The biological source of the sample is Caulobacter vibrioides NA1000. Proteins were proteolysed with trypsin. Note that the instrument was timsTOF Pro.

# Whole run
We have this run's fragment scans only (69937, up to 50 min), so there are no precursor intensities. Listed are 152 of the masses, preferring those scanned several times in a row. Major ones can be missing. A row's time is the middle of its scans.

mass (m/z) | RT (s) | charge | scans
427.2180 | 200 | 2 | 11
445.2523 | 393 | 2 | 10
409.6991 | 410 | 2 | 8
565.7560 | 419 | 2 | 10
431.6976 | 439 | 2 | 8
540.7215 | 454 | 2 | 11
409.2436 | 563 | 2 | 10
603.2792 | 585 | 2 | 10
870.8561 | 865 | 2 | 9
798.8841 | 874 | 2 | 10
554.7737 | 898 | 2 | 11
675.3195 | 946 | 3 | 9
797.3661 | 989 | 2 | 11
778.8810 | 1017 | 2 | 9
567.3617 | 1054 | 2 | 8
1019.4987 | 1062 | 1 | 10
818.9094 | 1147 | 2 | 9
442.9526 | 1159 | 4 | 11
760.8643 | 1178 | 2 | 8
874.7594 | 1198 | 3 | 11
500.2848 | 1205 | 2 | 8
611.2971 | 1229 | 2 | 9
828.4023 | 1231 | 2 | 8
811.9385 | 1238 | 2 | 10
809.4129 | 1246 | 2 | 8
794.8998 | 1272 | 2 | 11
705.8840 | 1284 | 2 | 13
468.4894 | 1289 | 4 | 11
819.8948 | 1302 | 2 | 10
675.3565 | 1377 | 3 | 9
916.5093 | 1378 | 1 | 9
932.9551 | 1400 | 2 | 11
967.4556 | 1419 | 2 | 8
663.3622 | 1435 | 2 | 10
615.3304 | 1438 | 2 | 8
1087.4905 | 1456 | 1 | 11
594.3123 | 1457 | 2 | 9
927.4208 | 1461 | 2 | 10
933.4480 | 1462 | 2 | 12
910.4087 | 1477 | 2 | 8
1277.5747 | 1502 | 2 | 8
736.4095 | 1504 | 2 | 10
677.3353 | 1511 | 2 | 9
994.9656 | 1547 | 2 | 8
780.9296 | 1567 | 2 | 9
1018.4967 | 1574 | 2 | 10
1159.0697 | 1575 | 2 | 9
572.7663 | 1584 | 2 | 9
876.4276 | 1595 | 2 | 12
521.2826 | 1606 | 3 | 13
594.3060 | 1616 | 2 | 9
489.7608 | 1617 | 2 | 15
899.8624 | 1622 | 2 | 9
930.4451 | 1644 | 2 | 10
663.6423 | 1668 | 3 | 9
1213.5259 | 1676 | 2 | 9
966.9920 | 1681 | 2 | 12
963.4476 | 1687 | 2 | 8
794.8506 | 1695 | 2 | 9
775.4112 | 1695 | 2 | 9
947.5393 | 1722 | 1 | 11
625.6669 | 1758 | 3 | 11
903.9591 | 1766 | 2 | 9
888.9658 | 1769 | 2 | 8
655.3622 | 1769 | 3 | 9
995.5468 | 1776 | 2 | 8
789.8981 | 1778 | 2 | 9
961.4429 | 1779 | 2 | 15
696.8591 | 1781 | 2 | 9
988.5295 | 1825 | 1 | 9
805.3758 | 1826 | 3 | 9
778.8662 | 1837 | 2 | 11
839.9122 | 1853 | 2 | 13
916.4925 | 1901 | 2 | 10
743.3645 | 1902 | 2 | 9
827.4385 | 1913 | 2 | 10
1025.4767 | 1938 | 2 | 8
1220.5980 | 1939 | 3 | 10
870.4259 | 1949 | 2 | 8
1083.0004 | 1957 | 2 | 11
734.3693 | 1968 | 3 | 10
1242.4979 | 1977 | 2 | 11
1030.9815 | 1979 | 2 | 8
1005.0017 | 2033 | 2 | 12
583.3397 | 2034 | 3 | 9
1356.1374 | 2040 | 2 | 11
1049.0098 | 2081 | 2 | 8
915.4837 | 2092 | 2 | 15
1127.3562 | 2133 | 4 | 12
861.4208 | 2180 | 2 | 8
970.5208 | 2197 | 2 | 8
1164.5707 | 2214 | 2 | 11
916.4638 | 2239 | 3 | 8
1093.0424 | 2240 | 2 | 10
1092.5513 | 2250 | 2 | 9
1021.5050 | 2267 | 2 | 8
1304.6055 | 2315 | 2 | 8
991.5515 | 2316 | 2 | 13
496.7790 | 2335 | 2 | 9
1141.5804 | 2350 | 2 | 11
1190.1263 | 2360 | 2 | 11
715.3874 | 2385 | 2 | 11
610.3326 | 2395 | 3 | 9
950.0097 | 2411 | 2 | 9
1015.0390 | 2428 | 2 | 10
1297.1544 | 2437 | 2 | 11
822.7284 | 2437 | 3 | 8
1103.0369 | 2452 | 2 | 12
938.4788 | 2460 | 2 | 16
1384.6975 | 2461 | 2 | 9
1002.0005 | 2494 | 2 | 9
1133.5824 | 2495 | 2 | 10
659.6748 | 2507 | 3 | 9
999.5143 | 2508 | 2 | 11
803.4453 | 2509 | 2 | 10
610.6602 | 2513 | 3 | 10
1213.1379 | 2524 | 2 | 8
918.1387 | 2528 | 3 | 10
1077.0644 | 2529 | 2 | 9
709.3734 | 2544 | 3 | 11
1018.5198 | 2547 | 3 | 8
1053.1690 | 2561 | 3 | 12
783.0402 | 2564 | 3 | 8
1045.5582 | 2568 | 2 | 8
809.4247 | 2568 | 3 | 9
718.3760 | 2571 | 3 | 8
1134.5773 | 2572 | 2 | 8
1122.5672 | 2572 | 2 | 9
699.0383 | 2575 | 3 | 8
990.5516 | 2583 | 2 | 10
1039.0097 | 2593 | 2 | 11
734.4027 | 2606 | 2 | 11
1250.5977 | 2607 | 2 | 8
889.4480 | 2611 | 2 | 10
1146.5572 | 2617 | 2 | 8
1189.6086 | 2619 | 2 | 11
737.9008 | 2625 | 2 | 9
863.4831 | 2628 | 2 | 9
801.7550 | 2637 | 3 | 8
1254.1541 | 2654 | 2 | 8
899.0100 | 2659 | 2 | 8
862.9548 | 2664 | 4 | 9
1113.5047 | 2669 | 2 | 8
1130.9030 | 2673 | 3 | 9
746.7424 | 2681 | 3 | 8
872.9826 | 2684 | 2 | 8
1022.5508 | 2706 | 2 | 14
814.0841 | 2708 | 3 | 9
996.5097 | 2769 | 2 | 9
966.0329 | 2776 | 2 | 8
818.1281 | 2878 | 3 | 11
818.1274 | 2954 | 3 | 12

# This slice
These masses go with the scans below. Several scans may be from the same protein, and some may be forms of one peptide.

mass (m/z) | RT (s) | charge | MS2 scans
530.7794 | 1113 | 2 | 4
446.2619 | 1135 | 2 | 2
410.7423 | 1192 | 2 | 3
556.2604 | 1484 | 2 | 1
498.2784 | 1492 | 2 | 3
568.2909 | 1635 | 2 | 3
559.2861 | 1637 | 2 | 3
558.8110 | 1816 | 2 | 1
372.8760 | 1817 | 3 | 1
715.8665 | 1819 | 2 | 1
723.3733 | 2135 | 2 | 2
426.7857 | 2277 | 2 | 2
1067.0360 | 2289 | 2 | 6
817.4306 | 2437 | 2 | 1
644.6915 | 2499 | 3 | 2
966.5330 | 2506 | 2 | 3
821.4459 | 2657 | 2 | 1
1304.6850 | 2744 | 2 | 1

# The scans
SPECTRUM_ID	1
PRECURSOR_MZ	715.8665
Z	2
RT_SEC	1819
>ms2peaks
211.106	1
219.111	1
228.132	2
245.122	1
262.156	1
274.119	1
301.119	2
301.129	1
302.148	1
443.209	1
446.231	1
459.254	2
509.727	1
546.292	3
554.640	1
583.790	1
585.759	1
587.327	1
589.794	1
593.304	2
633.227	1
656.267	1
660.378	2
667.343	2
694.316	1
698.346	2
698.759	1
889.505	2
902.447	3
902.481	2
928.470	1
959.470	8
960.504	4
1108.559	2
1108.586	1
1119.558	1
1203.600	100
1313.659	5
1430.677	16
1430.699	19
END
Peak labels:
- 1203.600: y13+
- 959.470: y11+
- 1313.659: y14-H2O+
- 902.447: y10+
- 546.292: y6+
- 228.132: b2+
- 593.304: y13-H2O++
- 459.254: y5+
- 211.106: b2-NH3+
- 302.148: internal PFG
- 443.209: y10-NH3++
Potential peptides:
1. VQPFGGEGLSGTGPK: moderate
Protein: Bifunctional protein PutA (putA, A0A0H3C5Q1), if the peptide is right

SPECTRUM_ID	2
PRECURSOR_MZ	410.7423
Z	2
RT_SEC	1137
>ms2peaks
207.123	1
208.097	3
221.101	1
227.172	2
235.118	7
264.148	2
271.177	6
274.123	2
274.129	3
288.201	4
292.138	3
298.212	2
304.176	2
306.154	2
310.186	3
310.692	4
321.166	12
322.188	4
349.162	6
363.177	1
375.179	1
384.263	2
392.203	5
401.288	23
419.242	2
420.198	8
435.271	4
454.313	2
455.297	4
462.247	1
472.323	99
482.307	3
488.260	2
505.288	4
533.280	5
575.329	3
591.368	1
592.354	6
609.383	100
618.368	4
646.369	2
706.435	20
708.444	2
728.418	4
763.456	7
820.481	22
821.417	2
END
Peak labels:
- 609.383: y5+
- 472.323: y4+
- 401.288: y3+
- 820.481: precursor+
- 706.435: y6+
- 321.166: a4+
- 420.198: b5+
- 763.456: y7+
- 235.118: internal PH
- 271.177: y2-NH3+
- 349.162: b4+
- 592.354: y5-NH3+
- 392.203: a5+
- 533.280: b6+
- 505.288: a6+
- 618.368: a7+
- 435.271: internal HALL
- 455.297: y4-NH3+
- 288.201: y2+
- 322.188: internal HAL
- 292.138: internal GPH
- 384.263: y3-NH3+
- 454.313: y4-H2O+
- 419.242: internal PHAL
- 298.212: internal ALL
- 646.369: b7+
- 306.154: internal PHA
- 207.123: internal PH-CO
- 363.177: internal GPHA
Potential peptides:
1. GGPHALLR: very strong
Protein: Bifunctional protein PutA (putA, A0A0H3C5Q1)

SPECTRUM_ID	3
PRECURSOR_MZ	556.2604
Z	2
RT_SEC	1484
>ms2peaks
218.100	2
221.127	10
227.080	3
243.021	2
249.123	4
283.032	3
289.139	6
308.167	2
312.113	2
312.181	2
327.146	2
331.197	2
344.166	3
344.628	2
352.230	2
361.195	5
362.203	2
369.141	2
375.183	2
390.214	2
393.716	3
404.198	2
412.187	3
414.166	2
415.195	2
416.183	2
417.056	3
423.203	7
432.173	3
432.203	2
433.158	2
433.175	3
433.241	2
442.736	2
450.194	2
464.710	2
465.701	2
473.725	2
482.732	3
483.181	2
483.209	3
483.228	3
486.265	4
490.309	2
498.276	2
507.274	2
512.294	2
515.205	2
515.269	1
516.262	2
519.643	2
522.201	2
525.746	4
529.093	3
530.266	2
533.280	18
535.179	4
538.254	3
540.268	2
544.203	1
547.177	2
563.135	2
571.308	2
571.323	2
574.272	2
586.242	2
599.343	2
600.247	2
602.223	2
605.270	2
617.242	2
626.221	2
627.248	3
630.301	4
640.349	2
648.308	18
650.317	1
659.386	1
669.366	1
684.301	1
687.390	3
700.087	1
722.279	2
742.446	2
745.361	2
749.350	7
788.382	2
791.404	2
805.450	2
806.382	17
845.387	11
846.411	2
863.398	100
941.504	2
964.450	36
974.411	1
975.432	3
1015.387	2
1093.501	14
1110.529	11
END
Peak labels:
- 863.398: y8+
- 964.450: y9+
- 533.280: y4+
- 648.308: y5+
- 806.382: y7+
- 845.387: y8-H2O+
- 221.127: a2+
- 423.203: y8-H2O++
- 749.350: y6+
- 361.195: y2+
- 249.123: b2+
- 630.301: y5-H2O+
- 482.732: y9++
- 344.166: y2-NH3+
- 473.725: y9-H2O++
- 788.382: y7-H2O+
- 432.203: y8++
- 375.183: y6++
- 516.262: y4-NH3+
- 515.269: y4-H2O+
Potential peptides:
1. FTGGTDTAWR: very strong
Protein: Bifunctional protein PutA (putA, A0A0H3C5Q1)

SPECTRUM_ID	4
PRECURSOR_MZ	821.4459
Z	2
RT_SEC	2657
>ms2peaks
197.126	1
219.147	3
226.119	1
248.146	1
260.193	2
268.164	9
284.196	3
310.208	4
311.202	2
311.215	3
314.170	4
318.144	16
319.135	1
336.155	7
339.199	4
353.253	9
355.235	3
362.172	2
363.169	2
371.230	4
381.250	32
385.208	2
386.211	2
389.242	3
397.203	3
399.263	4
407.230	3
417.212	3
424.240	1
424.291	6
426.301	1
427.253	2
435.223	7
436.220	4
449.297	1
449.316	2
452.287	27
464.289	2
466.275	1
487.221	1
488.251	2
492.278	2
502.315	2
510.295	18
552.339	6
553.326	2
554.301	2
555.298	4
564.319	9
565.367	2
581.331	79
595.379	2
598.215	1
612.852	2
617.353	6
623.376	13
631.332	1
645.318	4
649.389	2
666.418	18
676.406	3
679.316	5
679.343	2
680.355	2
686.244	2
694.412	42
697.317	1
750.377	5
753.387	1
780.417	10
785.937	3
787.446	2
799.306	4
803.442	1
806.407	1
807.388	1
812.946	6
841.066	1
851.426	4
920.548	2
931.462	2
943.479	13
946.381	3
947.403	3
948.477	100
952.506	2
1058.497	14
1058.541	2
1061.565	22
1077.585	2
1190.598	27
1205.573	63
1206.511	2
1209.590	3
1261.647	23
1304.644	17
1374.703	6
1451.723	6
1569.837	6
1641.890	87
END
Peak labels:
- 948.477: y8+
- 1641.890: precursor+
- 581.331: b6+
- 694.412: b7+
- 381.250: b4+
- 452.287: b5+
- 1190.598: y10+
- 1261.647: y11+
- 1061.565: y9+
- 510.295: internal PVLAE
- 666.418: a7+
- 623.376: internal PVLAEI
- 353.253: a4+
- 564.319: y4+
- 268.164: b3+
- 1374.703: y12+
- 424.291: a5+
- 812.946: precursor-NH3++
- 750.377: y6+
- 851.426: y7+
- 314.170: internal LAE
- 676.406: b7-H2O+
- 417.212: y7-H2O++
- 785.937: y14++
- 284.196: internal VLA
- 427.253: internal LAEI
- 679.343: y5+
- 931.462: y8-NH3+
- 631.332: y11++
Potential peptides:
1. APVLAEIPTADFLER: very strong
Protein: Bifunctional protein PutA (putA, A0A0H3C5Q1)

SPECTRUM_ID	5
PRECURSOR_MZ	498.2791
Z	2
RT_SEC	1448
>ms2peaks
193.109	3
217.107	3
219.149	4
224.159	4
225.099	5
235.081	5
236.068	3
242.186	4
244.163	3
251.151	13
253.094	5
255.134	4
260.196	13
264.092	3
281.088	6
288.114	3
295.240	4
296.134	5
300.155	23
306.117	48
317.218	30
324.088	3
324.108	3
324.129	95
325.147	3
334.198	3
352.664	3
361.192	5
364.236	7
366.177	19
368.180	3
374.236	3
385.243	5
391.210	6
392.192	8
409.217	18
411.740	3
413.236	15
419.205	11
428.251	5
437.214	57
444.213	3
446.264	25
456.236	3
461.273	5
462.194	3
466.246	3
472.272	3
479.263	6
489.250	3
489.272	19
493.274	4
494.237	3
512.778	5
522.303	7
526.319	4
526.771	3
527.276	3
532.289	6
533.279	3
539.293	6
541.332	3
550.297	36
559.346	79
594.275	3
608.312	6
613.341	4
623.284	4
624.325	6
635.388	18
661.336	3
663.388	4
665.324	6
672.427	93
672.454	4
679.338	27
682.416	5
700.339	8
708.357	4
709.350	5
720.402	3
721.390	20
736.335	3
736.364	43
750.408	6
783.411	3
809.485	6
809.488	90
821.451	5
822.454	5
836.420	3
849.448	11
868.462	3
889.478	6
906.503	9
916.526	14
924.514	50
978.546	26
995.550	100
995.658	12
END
Peak labels:
- 995.550: precursor+
- 324.129: b3+
- 672.427: y6+
- 809.488: y7+
- 559.346: y5+
- 437.214: b4+
- 924.514: y8+
- 306.117: b3-H2O+
- 736.364: b7+
- 550.297: b5+
- 317.218: y3+
- 679.338: b6+
- 446.264: y4+
- 300.155: internal IEG
- 489.272: precursor-H2O++
- 366.177: internal DHI
- 409.217: a4+
- 413.236: internal IIEG
- 251.151: internal HI
- 260.196: y2+
- 849.448: b8+
- 419.205: b4-H2O+
- 906.503: y8-H2O+
- 364.236: internal HII
- 522.303: a5+
- 532.289: b5-H2O+
- 479.263: internal DHII
- 428.251: y4-H2O+
- 253.094: internal DH
- 225.099: internal DH-CO
- 296.134: a3+
- 821.451: a8+
- 822.454: a8+ 13C
- 493.274: internal HIIE
- 242.186: y2-H2O+
- 541.332: y5-H2O+
- 661.336: b6-H2O+
Potential peptides:
1. ADHIIEGLK: very strong
Protein: Bifunctional protein PutA (putA, A0A0H3C5Q1)

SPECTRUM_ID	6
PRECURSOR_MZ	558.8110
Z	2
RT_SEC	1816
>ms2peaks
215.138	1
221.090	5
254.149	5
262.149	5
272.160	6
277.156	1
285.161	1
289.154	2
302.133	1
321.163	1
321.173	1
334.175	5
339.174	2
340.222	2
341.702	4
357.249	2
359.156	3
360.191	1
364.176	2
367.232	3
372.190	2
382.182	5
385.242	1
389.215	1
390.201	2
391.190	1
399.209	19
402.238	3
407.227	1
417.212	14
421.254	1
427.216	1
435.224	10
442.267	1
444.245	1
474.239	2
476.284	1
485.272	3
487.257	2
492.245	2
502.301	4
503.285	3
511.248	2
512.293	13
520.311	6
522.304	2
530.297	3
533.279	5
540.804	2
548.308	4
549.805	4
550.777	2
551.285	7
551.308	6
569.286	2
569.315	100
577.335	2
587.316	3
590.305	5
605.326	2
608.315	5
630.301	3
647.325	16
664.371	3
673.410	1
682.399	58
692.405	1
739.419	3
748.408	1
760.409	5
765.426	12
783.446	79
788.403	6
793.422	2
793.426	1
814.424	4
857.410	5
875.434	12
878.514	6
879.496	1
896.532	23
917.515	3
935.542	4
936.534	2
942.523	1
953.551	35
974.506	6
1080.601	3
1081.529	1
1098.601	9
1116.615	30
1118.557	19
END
Peak labels:
- 569.315: y5+
- 783.446: y7+
- 682.399: y6+
- 953.551: y9+
- 1116.615: precursor+
- 896.532: y8+
- 399.209: y3+
- 417.212: b4-H2O+
- 512.293: y4+
- 435.224: b4+
- 272.160: internal GLT
- 878.514: y8-H2O+
- 520.311: a5+
- 551.308: y5-H2O+
- 221.090: b2+
- 262.149: y2+
- 382.182: y3-NH3+
- 254.149: internal GLT-H2O
- 334.175: b3+
- 548.308: b5+
- 549.805: precursor-H2O++
- 341.702: y6++
- 935.542: y9-H2O+
- 530.297: b5-H2O+
- 587.316: b6-H2O+
- 605.326: b6+
- 577.335: a6+
- 407.227: a4+
- 879.496: y8-NH3+
- 285.161: y5++
- 421.254: internal LGIH
- 385.242: internal GLTL
- 215.138: internal LT
Potential peptides:
1. YGLTLGIHSR: very strong
Protein: Bifunctional protein PutA (putA, A0A0H3C5Q1)

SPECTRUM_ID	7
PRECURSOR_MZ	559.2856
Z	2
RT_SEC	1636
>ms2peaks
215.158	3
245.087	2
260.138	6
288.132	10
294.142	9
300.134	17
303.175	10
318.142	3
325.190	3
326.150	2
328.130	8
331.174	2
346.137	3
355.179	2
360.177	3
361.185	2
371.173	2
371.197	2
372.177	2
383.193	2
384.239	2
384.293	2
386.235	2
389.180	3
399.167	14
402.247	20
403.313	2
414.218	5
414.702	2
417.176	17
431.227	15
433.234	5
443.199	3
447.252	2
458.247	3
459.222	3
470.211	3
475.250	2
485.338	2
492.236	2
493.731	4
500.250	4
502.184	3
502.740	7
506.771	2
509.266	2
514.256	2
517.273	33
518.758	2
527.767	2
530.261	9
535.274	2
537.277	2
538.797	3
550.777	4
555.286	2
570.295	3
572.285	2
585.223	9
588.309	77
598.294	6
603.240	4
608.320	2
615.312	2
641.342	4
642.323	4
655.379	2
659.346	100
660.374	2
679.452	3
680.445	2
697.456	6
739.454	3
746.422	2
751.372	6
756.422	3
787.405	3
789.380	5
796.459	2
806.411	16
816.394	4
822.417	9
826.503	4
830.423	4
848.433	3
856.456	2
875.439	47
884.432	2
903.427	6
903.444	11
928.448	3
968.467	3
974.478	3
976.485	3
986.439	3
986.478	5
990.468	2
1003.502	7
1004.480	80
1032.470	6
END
Peak labels:
- 659.346: y6+
- 1004.480: y9+
- 588.309: y5+
- 875.439: y8+
- 517.273: y4+
- 402.247: y3+
- 417.176: internal ES[-18.0106]FA
- 806.411: y7+
- 431.227: a4+
- 303.175: y2+
- 288.132: internal S[-18.0106]FA
- 294.142: b3-H2O+
- 530.261: b5+
- 328.130: internal ES[-18.0106]F-H2O
- 502.740: y9++
- 986.478: y9-H2O+
- 789.380: y7-NH3+
- 550.777: precursor-NH3++
- 500.250: y4-NH3+
- 642.323: y6-NH3+
- 493.731: y9-H2O++
- 641.342: y6-H2O+
- 346.137: internal ES[-18.0106]F
- 459.222: b4+
- 570.295: y5-H2O+
Potential peptides:
1. IES[-18.0106]FAADVQR: strong
Protein: Bifunctional protein PutA (putA, A0A0H3C5Q1)

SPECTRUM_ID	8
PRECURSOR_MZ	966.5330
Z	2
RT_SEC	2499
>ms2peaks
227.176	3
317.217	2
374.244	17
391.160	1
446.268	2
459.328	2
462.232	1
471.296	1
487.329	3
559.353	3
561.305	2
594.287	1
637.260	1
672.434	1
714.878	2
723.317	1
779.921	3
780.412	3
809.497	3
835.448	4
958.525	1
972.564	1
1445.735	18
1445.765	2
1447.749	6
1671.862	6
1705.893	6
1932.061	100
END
Against scan 5, this peptide measures about 936.51 Da heavier. Recurring here: that scan's y3+, y4+, y5+, y6+ and y7+.
Peak labels:
- 1932.061: precursor+
- 1445.735: y13+
- 374.244: b3+
- 1705.893: y15+
- 487.329: b4+
- 559.353: y5+
- 227.176: b2+
- 809.497: y7+
- 779.921: y14++
- 446.268: y4+
- 317.217: y3+
- 471.296: internal LFLP
- 672.434: y6+
- 637.260: internal PHDTAD
Potential peptides:
1. LLFLPHDTADHIIEGLK: very strong
Protein: Bifunctional protein PutA (putA, A0A0H3C5Q1)

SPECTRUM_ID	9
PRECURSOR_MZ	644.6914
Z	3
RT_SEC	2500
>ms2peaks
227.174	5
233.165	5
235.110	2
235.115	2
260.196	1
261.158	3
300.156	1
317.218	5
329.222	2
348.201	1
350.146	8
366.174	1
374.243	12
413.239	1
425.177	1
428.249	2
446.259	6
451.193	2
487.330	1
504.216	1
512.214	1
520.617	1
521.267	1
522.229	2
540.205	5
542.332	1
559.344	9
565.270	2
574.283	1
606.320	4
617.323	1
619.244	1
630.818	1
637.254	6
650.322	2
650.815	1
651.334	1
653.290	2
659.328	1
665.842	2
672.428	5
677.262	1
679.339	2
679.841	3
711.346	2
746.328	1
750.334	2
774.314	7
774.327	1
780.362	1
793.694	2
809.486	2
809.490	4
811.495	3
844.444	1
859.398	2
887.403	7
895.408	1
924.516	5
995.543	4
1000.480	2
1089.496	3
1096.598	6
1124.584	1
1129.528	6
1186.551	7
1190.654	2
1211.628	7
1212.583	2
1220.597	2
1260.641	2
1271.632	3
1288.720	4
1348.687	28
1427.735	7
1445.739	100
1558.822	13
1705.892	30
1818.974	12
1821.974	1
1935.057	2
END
Same neutral mass as scan 8, in a different charge state and at about the same time. Recurring here: scan 8's b4+, y3+, y4+, y5+, y6+, y7+, y13+ and y15+.
Peak labels:
- 1445.739: y13+
- 1705.892: y15+
- 1348.687: y12+
- 1558.822: y14+
- 1818.974: y16+
- 374.243: b3+
- 559.344: y5+
- 350.146: internal PHD
- 1211.628: y11+
- 1427.735: y13-H2O+
- 637.254: internal PHDTAD
- 446.259: y4+
- 1096.598: y10+
- 317.218: y3+
- 233.165: internal LF-CO
- 672.428: y6+
- 924.516: y8+
- 227.174: b2+
- 809.490: y7+
- 606.320: y11++
- 995.543: y9+
- 261.158: internal LF
- 428.249: y4-H2O+
- 522.229: internal PHDTA
- 665.842: y12-H2O++
- 451.193: internal PHDT
- 1260.641: b11+
- 630.818: b11++
- 425.177: internal HDTA
- 260.196: y2+
- 487.330: b4+
- 413.239: internal IIEG
- 366.174: internal DHI
- 844.444: y15-H2O++
- 348.201: internal LPH
- 300.156: internal IEG
Potential peptides:
1. LLFLPHDTADHIIEGLK: very strong
Protein: Bifunctional protein PutA (putA, A0A0H3C5Q1)

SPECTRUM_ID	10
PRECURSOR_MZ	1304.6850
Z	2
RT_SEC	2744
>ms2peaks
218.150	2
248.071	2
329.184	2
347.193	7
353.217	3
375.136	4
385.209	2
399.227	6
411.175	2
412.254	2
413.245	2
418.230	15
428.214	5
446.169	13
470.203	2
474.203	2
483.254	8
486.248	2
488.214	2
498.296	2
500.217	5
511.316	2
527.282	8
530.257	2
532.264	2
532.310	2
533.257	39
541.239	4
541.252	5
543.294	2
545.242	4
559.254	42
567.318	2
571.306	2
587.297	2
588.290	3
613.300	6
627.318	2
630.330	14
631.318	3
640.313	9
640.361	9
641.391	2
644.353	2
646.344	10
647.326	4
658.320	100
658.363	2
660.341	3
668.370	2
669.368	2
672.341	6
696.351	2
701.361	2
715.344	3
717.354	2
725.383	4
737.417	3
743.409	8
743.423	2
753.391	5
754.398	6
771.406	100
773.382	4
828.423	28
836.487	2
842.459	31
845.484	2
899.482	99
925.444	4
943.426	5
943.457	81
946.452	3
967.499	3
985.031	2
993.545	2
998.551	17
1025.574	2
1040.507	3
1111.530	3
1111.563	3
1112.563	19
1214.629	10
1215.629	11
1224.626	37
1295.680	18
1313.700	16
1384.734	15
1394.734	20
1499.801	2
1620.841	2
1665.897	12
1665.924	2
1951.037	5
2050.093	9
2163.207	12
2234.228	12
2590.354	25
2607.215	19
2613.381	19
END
Peak labels:
- 658.320: b7+
- 771.406: b8+
- 899.482: y9+
- 943.457: b10+
- 559.254: b6+
- 533.257: y5+
- 1224.626: b13+
- 842.459: y8+
- 828.423: b9+
- 1394.734: b15+
- 1295.680: b14+
- 998.551: y10+
- 1313.700: y13+
- 418.230: y4+
- 1384.734: y14+
- 630.330: a7+
- 446.169: b5+
- 2234.228: y23+
- 1665.897: y17+
- 2163.207: y22+
- 1215.629: y12+ 13C
- 1214.629: y12+
- 646.344: y6+
- 2050.093: y21+
- 640.313: b7-H2O+
- 743.409: a8+
- 347.193: y3+
- 399.227: internal DALV
- 1951.037: y20+
- 753.391: b8-H2O+
- 375.136: b4+
- 925.444: b10-H2O+
- 541.239: b6-H2O+
- 1040.507: b11+
- 967.499: y20-NH3++
- 1111.530: b12+
- 353.217: internal PALA
- 218.150: y2+
- 329.184: y3-H2O+
- 385.209: internal VLGD
Potential peptides:
1. GAMDALVLGDPALAVTDVGPVIDAEAK: very strong
Protein: Bifunctional protein PutA (putA, A0A0H3C5Q1)

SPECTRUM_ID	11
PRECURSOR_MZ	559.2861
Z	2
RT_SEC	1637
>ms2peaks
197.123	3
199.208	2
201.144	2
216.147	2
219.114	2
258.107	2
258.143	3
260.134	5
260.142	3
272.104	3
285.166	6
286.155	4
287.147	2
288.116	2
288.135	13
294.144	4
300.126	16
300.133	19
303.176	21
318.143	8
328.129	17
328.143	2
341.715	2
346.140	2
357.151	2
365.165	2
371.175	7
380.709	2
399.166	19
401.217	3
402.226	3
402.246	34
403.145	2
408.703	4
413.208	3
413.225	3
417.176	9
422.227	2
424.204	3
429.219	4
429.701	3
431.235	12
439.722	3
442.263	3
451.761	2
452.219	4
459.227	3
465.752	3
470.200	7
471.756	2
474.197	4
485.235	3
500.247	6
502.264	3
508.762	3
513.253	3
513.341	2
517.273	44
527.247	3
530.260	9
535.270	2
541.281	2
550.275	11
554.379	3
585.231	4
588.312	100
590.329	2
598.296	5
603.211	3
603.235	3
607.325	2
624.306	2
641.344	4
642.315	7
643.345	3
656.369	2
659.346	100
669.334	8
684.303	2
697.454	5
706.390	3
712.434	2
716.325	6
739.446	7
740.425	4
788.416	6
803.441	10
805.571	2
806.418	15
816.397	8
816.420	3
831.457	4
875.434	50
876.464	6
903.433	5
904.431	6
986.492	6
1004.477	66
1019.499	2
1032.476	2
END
The same precursor as scan 7 and at about the same time. The peaks in common include that scan's y2+, y3+, y4+, y5+, y6+, y7+, y8+ and y9+.
Peak labels:
- 659.346: y6+
- 588.312: y5+
- 1004.477: y9+
- 875.434: y8+
- 517.273: y4+
- 402.246: y3+
- 303.176: y2+
- 328.129: internal ES[-18.0106]F-H2O
- 806.418: y7+
- 288.135: internal S[-18.0106]FA
- 550.275: precursor-H2O++
- 417.176: internal ES[-18.0106]FA
- 530.260: b5+
- 642.315: y6-NH3+
- 285.166: y2-H2O+
- 500.247: y4-NH3+
- 716.325: b7+
- 286.155: y2-NH3+
- 429.219: y8-H2O++
- 294.144: b3-H2O+
- 502.264: a5+
- 459.227: b4+
- 346.140: internal ES[-18.0106]F
- 219.114: internal FA
- 258.107: internal AAD
Potential peptides:
1. IES[-18.0106]FAADVQR: strong
Protein: Bifunctional protein PutA (putA, A0A0H3C5Q1)

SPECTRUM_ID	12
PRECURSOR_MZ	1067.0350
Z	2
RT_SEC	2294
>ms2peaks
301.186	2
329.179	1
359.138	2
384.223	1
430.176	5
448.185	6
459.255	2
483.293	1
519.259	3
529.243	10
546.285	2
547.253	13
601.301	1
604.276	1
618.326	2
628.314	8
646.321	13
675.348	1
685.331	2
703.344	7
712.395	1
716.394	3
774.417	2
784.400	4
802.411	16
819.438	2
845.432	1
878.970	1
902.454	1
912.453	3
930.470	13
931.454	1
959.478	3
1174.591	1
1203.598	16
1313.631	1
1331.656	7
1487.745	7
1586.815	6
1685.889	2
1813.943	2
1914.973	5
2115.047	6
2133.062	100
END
Peak labels:
- 2133.062: precursor+
- 802.411: b9+
- 1203.598: y13+
- 646.321: b7+
- 930.470: b10+
- 547.253: b6+
- 529.243: b6-H2O+
- 628.314: b7-H2O+
- 1331.656: y14+
- 703.344: b8+
- 1487.745: y16+
- 1586.815: y17+
- 448.185: b5+
- 430.176: b5-H2O+
- 1914.973: y21+
- 784.400: b9-H2O+
- 716.394: y8+
- 959.478: y11+
- 519.259: a6+
- 912.453: b10-H2O+
- 685.331: b8-H2O+
- 546.285: y6+
- 1685.889: y18+
- 618.326: a7+
- 459.255: y5+
- 301.186: y3+
- 774.417: a9+
- 1813.943: y20+
- 359.138: b4-H2O+
- 902.454: y10+
- 384.223: y4-H2O+
- 1174.591: b12+
- 675.348: a8+
- 329.179: internal TGAV
- 878.970: y19++
- 845.432: y9+
Potential peptides:
1. SMTGAVVGVQPFGGEGLSGTGPK: very strong
Protein: Bifunctional protein PutA (putA, A0A0H3C5Q1)

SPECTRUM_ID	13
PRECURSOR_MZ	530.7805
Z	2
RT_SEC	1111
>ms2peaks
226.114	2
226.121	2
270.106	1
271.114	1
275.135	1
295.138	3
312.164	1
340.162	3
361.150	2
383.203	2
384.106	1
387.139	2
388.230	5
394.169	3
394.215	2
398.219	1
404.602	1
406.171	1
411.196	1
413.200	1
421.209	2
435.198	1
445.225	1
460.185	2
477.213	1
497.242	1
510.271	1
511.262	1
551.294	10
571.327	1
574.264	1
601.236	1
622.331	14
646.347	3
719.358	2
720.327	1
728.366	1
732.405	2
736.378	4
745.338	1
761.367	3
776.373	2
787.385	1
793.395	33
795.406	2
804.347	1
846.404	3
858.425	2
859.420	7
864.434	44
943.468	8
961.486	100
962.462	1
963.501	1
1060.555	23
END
Peak labels:
- 961.486: y9+
- 864.434: y8+
- 793.395: y7+
- 1060.555: precursor+
- 622.331: y5+
- 551.294: y4+
- 388.230: y3+
- 736.378: y6+
- 340.162: internal PAGN
- 776.373: y7-NH3+
- 574.264: internal PAGNAY
- 406.171: internal GNAY
- 510.271: b6+
Potential peptides:
1. VPAGNAYVNR: very strong
Protein: Bifunctional protein PutA (putA, A0A0H3C5Q1)

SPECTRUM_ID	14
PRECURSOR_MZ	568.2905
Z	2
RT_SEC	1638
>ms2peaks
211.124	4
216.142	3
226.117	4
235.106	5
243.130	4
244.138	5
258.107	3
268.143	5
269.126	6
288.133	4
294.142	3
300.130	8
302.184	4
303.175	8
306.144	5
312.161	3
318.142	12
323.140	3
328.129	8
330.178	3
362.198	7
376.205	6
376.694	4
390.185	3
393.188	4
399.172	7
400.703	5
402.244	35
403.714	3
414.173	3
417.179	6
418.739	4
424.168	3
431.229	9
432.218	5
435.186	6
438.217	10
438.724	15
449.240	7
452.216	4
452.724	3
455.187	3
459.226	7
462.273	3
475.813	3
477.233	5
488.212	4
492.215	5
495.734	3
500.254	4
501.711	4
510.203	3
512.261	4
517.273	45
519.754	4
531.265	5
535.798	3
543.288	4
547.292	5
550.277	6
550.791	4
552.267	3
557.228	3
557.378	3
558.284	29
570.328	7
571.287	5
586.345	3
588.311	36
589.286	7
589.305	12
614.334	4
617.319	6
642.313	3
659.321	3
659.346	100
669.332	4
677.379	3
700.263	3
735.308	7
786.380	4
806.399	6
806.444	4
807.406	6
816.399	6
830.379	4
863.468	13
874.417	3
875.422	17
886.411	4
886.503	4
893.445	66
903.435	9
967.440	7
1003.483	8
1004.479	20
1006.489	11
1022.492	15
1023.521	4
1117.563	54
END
Relative to scan 11, the neutral mass is about 18.01 Da heavier. Shared peaks include scan 11's y2+, y3+, y4+, y5+ and y6+. Moved by the same mass: that scan's b4+ to 477.233, y8+ to 893.445, y9+ to 1022.492.
Peak labels:
- 659.346: y6+
- 893.445: y8+
- 517.273: y4+
- 588.311: y5+
- 402.244: y3+
- 1004.479: y9-H2O+
- 875.422: y8-H2O+
- 1022.492: y9+
- 438.217: y8-H2O++
- 303.175: y2+
- 449.240: a4+
- 459.226: b4-H2O+
- 435.186: internal ESFA
- 306.144: internal SFA
- 571.287: y5-NH3+
- 235.106: internal SF
- 477.233: b4+
- 500.254: y4-NH3+
- 243.130: b2+
- 288.133: internal SFA-H2O
- 642.313: y6-NH3+
- 312.161: b3-H2O+
- 403.714: y7++
- 330.178: y6++
- 258.107: internal AAD
Potential peptides:
1. IESFAADVQR: very strong
Protein: Bifunctional protein PutA (putA, A0A0H3C5Q1)

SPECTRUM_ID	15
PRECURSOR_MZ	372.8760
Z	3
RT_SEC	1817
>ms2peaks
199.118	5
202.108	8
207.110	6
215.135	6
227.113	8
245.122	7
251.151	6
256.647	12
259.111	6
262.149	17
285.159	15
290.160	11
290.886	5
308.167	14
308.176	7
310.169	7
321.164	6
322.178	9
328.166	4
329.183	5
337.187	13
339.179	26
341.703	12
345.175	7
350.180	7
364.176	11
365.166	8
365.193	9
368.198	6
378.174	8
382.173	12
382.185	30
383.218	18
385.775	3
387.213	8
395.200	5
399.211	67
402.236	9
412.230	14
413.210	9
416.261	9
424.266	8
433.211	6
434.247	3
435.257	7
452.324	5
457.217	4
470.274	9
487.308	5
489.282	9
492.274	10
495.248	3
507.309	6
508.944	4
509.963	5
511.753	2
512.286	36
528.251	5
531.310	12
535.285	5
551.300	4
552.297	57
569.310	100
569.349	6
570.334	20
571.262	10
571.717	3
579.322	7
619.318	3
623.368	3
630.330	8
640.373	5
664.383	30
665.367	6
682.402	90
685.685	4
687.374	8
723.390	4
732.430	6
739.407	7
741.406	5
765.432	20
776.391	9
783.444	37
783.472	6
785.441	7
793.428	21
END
Same neutral mass as scan 6, in a different charge state and at about the same time. Shared peaks include scan 6's y2+, y3+, y4+, y5+, y5++, y6+, y6++ and y7+.
Peak labels:
- 569.310: y5+
- 682.402: y6+
- 399.211: y3+
- 552.297: y5-NH3+
- 783.444: y7+
- 512.286: y4+
- 664.383: y6-H2O+
- 382.185: y3-NH3+
- 765.432: y7-H2O+
- 383.218: y7-H2O++
- 262.149: y2+
- 285.159: y5++
- 308.167: internal GIH
- 256.647: y4++
- 341.703: y6++
- 245.122: y2-NH3+
- 665.367: y6-NH3+
- 251.151: internal IH
- 395.200: internal GIHS
- 551.300: y5-H2O+
Potential peptides:
1. YGLTLGIHSR: very strong
Protein: Bifunctional protein PutA (putA, A0A0H3C5Q1)

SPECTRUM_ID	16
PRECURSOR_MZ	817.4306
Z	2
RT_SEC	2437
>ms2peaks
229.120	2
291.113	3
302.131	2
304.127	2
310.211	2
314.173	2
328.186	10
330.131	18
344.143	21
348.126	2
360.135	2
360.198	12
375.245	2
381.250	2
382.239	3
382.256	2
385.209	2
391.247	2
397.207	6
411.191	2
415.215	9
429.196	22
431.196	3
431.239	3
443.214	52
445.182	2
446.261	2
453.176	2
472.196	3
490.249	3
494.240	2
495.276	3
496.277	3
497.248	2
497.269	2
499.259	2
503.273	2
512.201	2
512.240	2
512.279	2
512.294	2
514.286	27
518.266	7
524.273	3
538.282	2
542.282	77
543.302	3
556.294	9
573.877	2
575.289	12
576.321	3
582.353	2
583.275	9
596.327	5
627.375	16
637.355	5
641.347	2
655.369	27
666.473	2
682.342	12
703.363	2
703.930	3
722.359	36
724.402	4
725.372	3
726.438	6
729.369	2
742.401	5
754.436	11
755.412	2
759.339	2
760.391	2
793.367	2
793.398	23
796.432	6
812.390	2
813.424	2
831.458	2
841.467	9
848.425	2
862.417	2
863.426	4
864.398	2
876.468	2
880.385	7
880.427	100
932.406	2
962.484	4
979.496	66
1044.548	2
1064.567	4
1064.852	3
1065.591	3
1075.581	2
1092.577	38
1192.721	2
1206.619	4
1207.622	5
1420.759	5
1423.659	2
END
Peak labels:
- 880.427: y9+
- 542.282: b5+
- 979.496: y10+
- 443.214: b4+
- 1092.577: y11+
- 722.359: y7+
- 655.369: b6+
- 514.286: a5+
- 793.398: y8+
- 344.143: internal IDD
- 330.131: internal DDV
- 627.375: a6+
- 575.289: y6+
- 360.198: y3+
- 754.436: b7+
- 328.186: b3+
- 841.467: b8+
- 518.266: y5+
- 726.438: a7+
- 397.207: y8++
- 596.327: y12++
- 637.355: b6-H2O+
- 524.273: b5-H2O+
- 431.239: y4+
- 490.249: y10++
- 862.417: y9-H2O+
- 538.282: y11-NH3++
- 229.120: internal ID
Potential peptides:
1. VIDDVIVSAFGSAGQR: very strong
Protein: Bifunctional protein PutA (putA, A0A0H3C5Q1)

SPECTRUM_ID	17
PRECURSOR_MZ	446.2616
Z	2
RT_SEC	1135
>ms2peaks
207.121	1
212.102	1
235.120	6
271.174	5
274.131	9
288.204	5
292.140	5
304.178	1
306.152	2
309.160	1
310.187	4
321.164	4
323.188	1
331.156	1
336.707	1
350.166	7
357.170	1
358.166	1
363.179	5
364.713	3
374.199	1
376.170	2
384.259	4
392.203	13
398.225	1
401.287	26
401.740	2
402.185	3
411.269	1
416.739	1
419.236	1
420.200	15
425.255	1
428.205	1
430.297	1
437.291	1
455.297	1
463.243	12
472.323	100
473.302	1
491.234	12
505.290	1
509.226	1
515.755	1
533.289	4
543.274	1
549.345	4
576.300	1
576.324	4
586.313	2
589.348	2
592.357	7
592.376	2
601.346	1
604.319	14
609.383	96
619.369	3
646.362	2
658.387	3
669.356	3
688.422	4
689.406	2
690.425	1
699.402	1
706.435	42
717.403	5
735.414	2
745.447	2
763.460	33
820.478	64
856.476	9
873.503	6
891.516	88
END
Compared with scan 2, this peptide measures about 71.04 Da heavier. Recurring here: that scan's y2+, y3+, y4+, y5+, y6+ and y7+. Moved by the same mass: scan 2's b4+ to 420.200 (b5+ here), b5+ to 491.234 (b6+ here), b6+ to 604.319 (b7+ here), b7+ to 717.403 (b8+ here).
Peak labels:
- 472.323: y4+
- 609.383: y5+
- 891.516: precursor+
- 820.478: y8+
- 706.435: y6+
- 763.460: y7+
- 401.287: y3+
- 420.200: b5+
- 604.319: b7+
- 392.203: a5+
- 491.234: b6+
- 463.243: a6+
- 592.357: y5-NH3+
- 235.120: internal PH
- 292.140: internal GPH
- 717.403: b8+
- 363.179: internal GPHA
- 288.204: y2+
- 271.174: y2-NH3+
- 576.324: a7+
- 384.259: y3-NH3+
- 402.185: b5-H2O+
- 586.313: b7-H2O+
- 689.406: y6-NH3+
- 212.102: internal GGP
- 455.297: y4-NH3+
Potential peptides:
1. AGGPHALLR: very strong
Protein: Bifunctional protein PutA (putA, A0A0H3C5Q1)

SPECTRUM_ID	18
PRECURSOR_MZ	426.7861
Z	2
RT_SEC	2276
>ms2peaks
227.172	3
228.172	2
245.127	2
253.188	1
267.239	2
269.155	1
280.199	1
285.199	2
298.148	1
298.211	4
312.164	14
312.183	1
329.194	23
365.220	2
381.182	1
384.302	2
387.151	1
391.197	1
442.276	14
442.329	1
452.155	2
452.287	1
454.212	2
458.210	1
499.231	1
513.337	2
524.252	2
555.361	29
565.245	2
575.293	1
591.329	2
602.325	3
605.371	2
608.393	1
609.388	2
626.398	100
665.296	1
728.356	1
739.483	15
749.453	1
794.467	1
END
Peak labels:
- 626.398: y6+
- 555.361: y5+
- 329.194: y3+
- 739.483: y7+
- 312.164: y3-NH3+
- 442.276: y4+
- 298.211: b3+
- 227.172: b2+
- 280.199: b3-H2O+
Potential peptides:
1. LLALLPGR: moderate
2. LLALIPGR: very weak
I/L variants: identical fragment masses.
Protein: Bifunctional protein PutA (putA, A0A0H3C5Q1)

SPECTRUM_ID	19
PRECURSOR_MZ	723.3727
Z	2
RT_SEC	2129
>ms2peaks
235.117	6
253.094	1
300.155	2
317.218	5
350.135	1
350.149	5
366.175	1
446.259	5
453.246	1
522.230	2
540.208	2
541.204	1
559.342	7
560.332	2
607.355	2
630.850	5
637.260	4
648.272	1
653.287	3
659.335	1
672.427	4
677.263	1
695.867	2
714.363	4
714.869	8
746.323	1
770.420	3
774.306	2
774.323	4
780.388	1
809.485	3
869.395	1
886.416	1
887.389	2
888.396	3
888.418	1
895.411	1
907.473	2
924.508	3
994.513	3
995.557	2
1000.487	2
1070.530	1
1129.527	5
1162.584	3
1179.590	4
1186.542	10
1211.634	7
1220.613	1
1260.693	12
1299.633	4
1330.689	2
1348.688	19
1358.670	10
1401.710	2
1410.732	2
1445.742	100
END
Against scan 5, the neutral mass is about 450.19 Da heavier. Recurring here: scan 5's y3+, y4+, y5+, y6+, y7+ and y8+. Shifted by that mass: scan 5's b3+ to 774.323 (b7+ here), b4+ to 887.389 (b8+ here), b5+ to 1000.487 (b9+ here), b6+ to 1129.527 (b10+ here), b7+ to 1186.542 (b11+ here).
Peak labels:
- 1445.742: precursor+
- 1348.688: y12+
- 1186.542: b11+
- 714.869: precursor-NH3++
- 1211.634: y11+
- 559.342: y5+
- 235.117: b2+
- 350.149: b3+
- 317.218: y3+
- 446.259: y4+
- 1129.527: b10+
- 1299.633: b12+
- 774.323: b7+
- 637.260: b6+
- 672.427: y6+
- 714.363: precursor-H2O++
- 924.508: y8+
- 809.485: y7+
- 1000.487: b9+
- 995.557: y9+
- 907.473: y8-NH3+
- 1330.689: y12-H2O+
- 522.230: b5+
- 300.155: internal IEG
- 887.389: b8+
- 869.395: b8-H2O+
- 746.323: a7+
- 366.175: internal DHI
Potential peptides:
1. PHDTADHIIEGLK: very strong
Protein: Bifunctional protein PutA (putA, A0A0H3C5Q1)

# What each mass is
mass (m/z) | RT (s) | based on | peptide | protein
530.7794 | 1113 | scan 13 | VPAGNAYVNR | putA
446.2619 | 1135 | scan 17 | AGGPHALLR | putA
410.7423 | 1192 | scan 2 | GGPHALLR | putA
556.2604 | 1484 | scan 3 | FTGGTDTAWR | putA
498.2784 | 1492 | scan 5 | ADHIIEGLK | putA
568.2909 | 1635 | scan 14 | IESFAADVQR | putA
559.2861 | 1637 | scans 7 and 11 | IES[-18.0106]FAADVQR | putA
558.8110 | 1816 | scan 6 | YGLTLGIHSR | putA
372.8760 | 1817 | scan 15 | YGLTLGIHSR | putA
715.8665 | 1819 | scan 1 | VQPFGGEGLSGTGPK (uncertain) | putA, if the peptide is right
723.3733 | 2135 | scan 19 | PHDTADHIIEGLK | putA
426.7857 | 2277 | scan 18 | LLALLPGR (I or L uncertain) | putA
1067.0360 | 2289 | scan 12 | SMTGAVVGVQPFGGEGLSGTGPK | putA
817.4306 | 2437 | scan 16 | VIDDVIVSAFGSAGQR | putA
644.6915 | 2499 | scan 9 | LLFLPHDTADHIIEGLK | putA
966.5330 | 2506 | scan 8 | LLFLPHDTADHIIEGLK | putA
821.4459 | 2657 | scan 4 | APVLAEIPTADFLER | putA
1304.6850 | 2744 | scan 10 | GAMDALVLGDPALAVTDVGPVIDAEAK | putA

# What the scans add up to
- Scans 2, 3, 4, 5, 6, 7, 8, 9, 10, 11, 12, 13, 14, 15, 16, 17, 18 and 19: 14 peptides of Bifunctional protein PutA (putA, A0A0H3C5Q1). These scans cover residues 736-743, 762-771, 807-822, 828-871, 901-915, 944-963 and 965-1006 of its 1029 residues. Scan 1 may belong here too.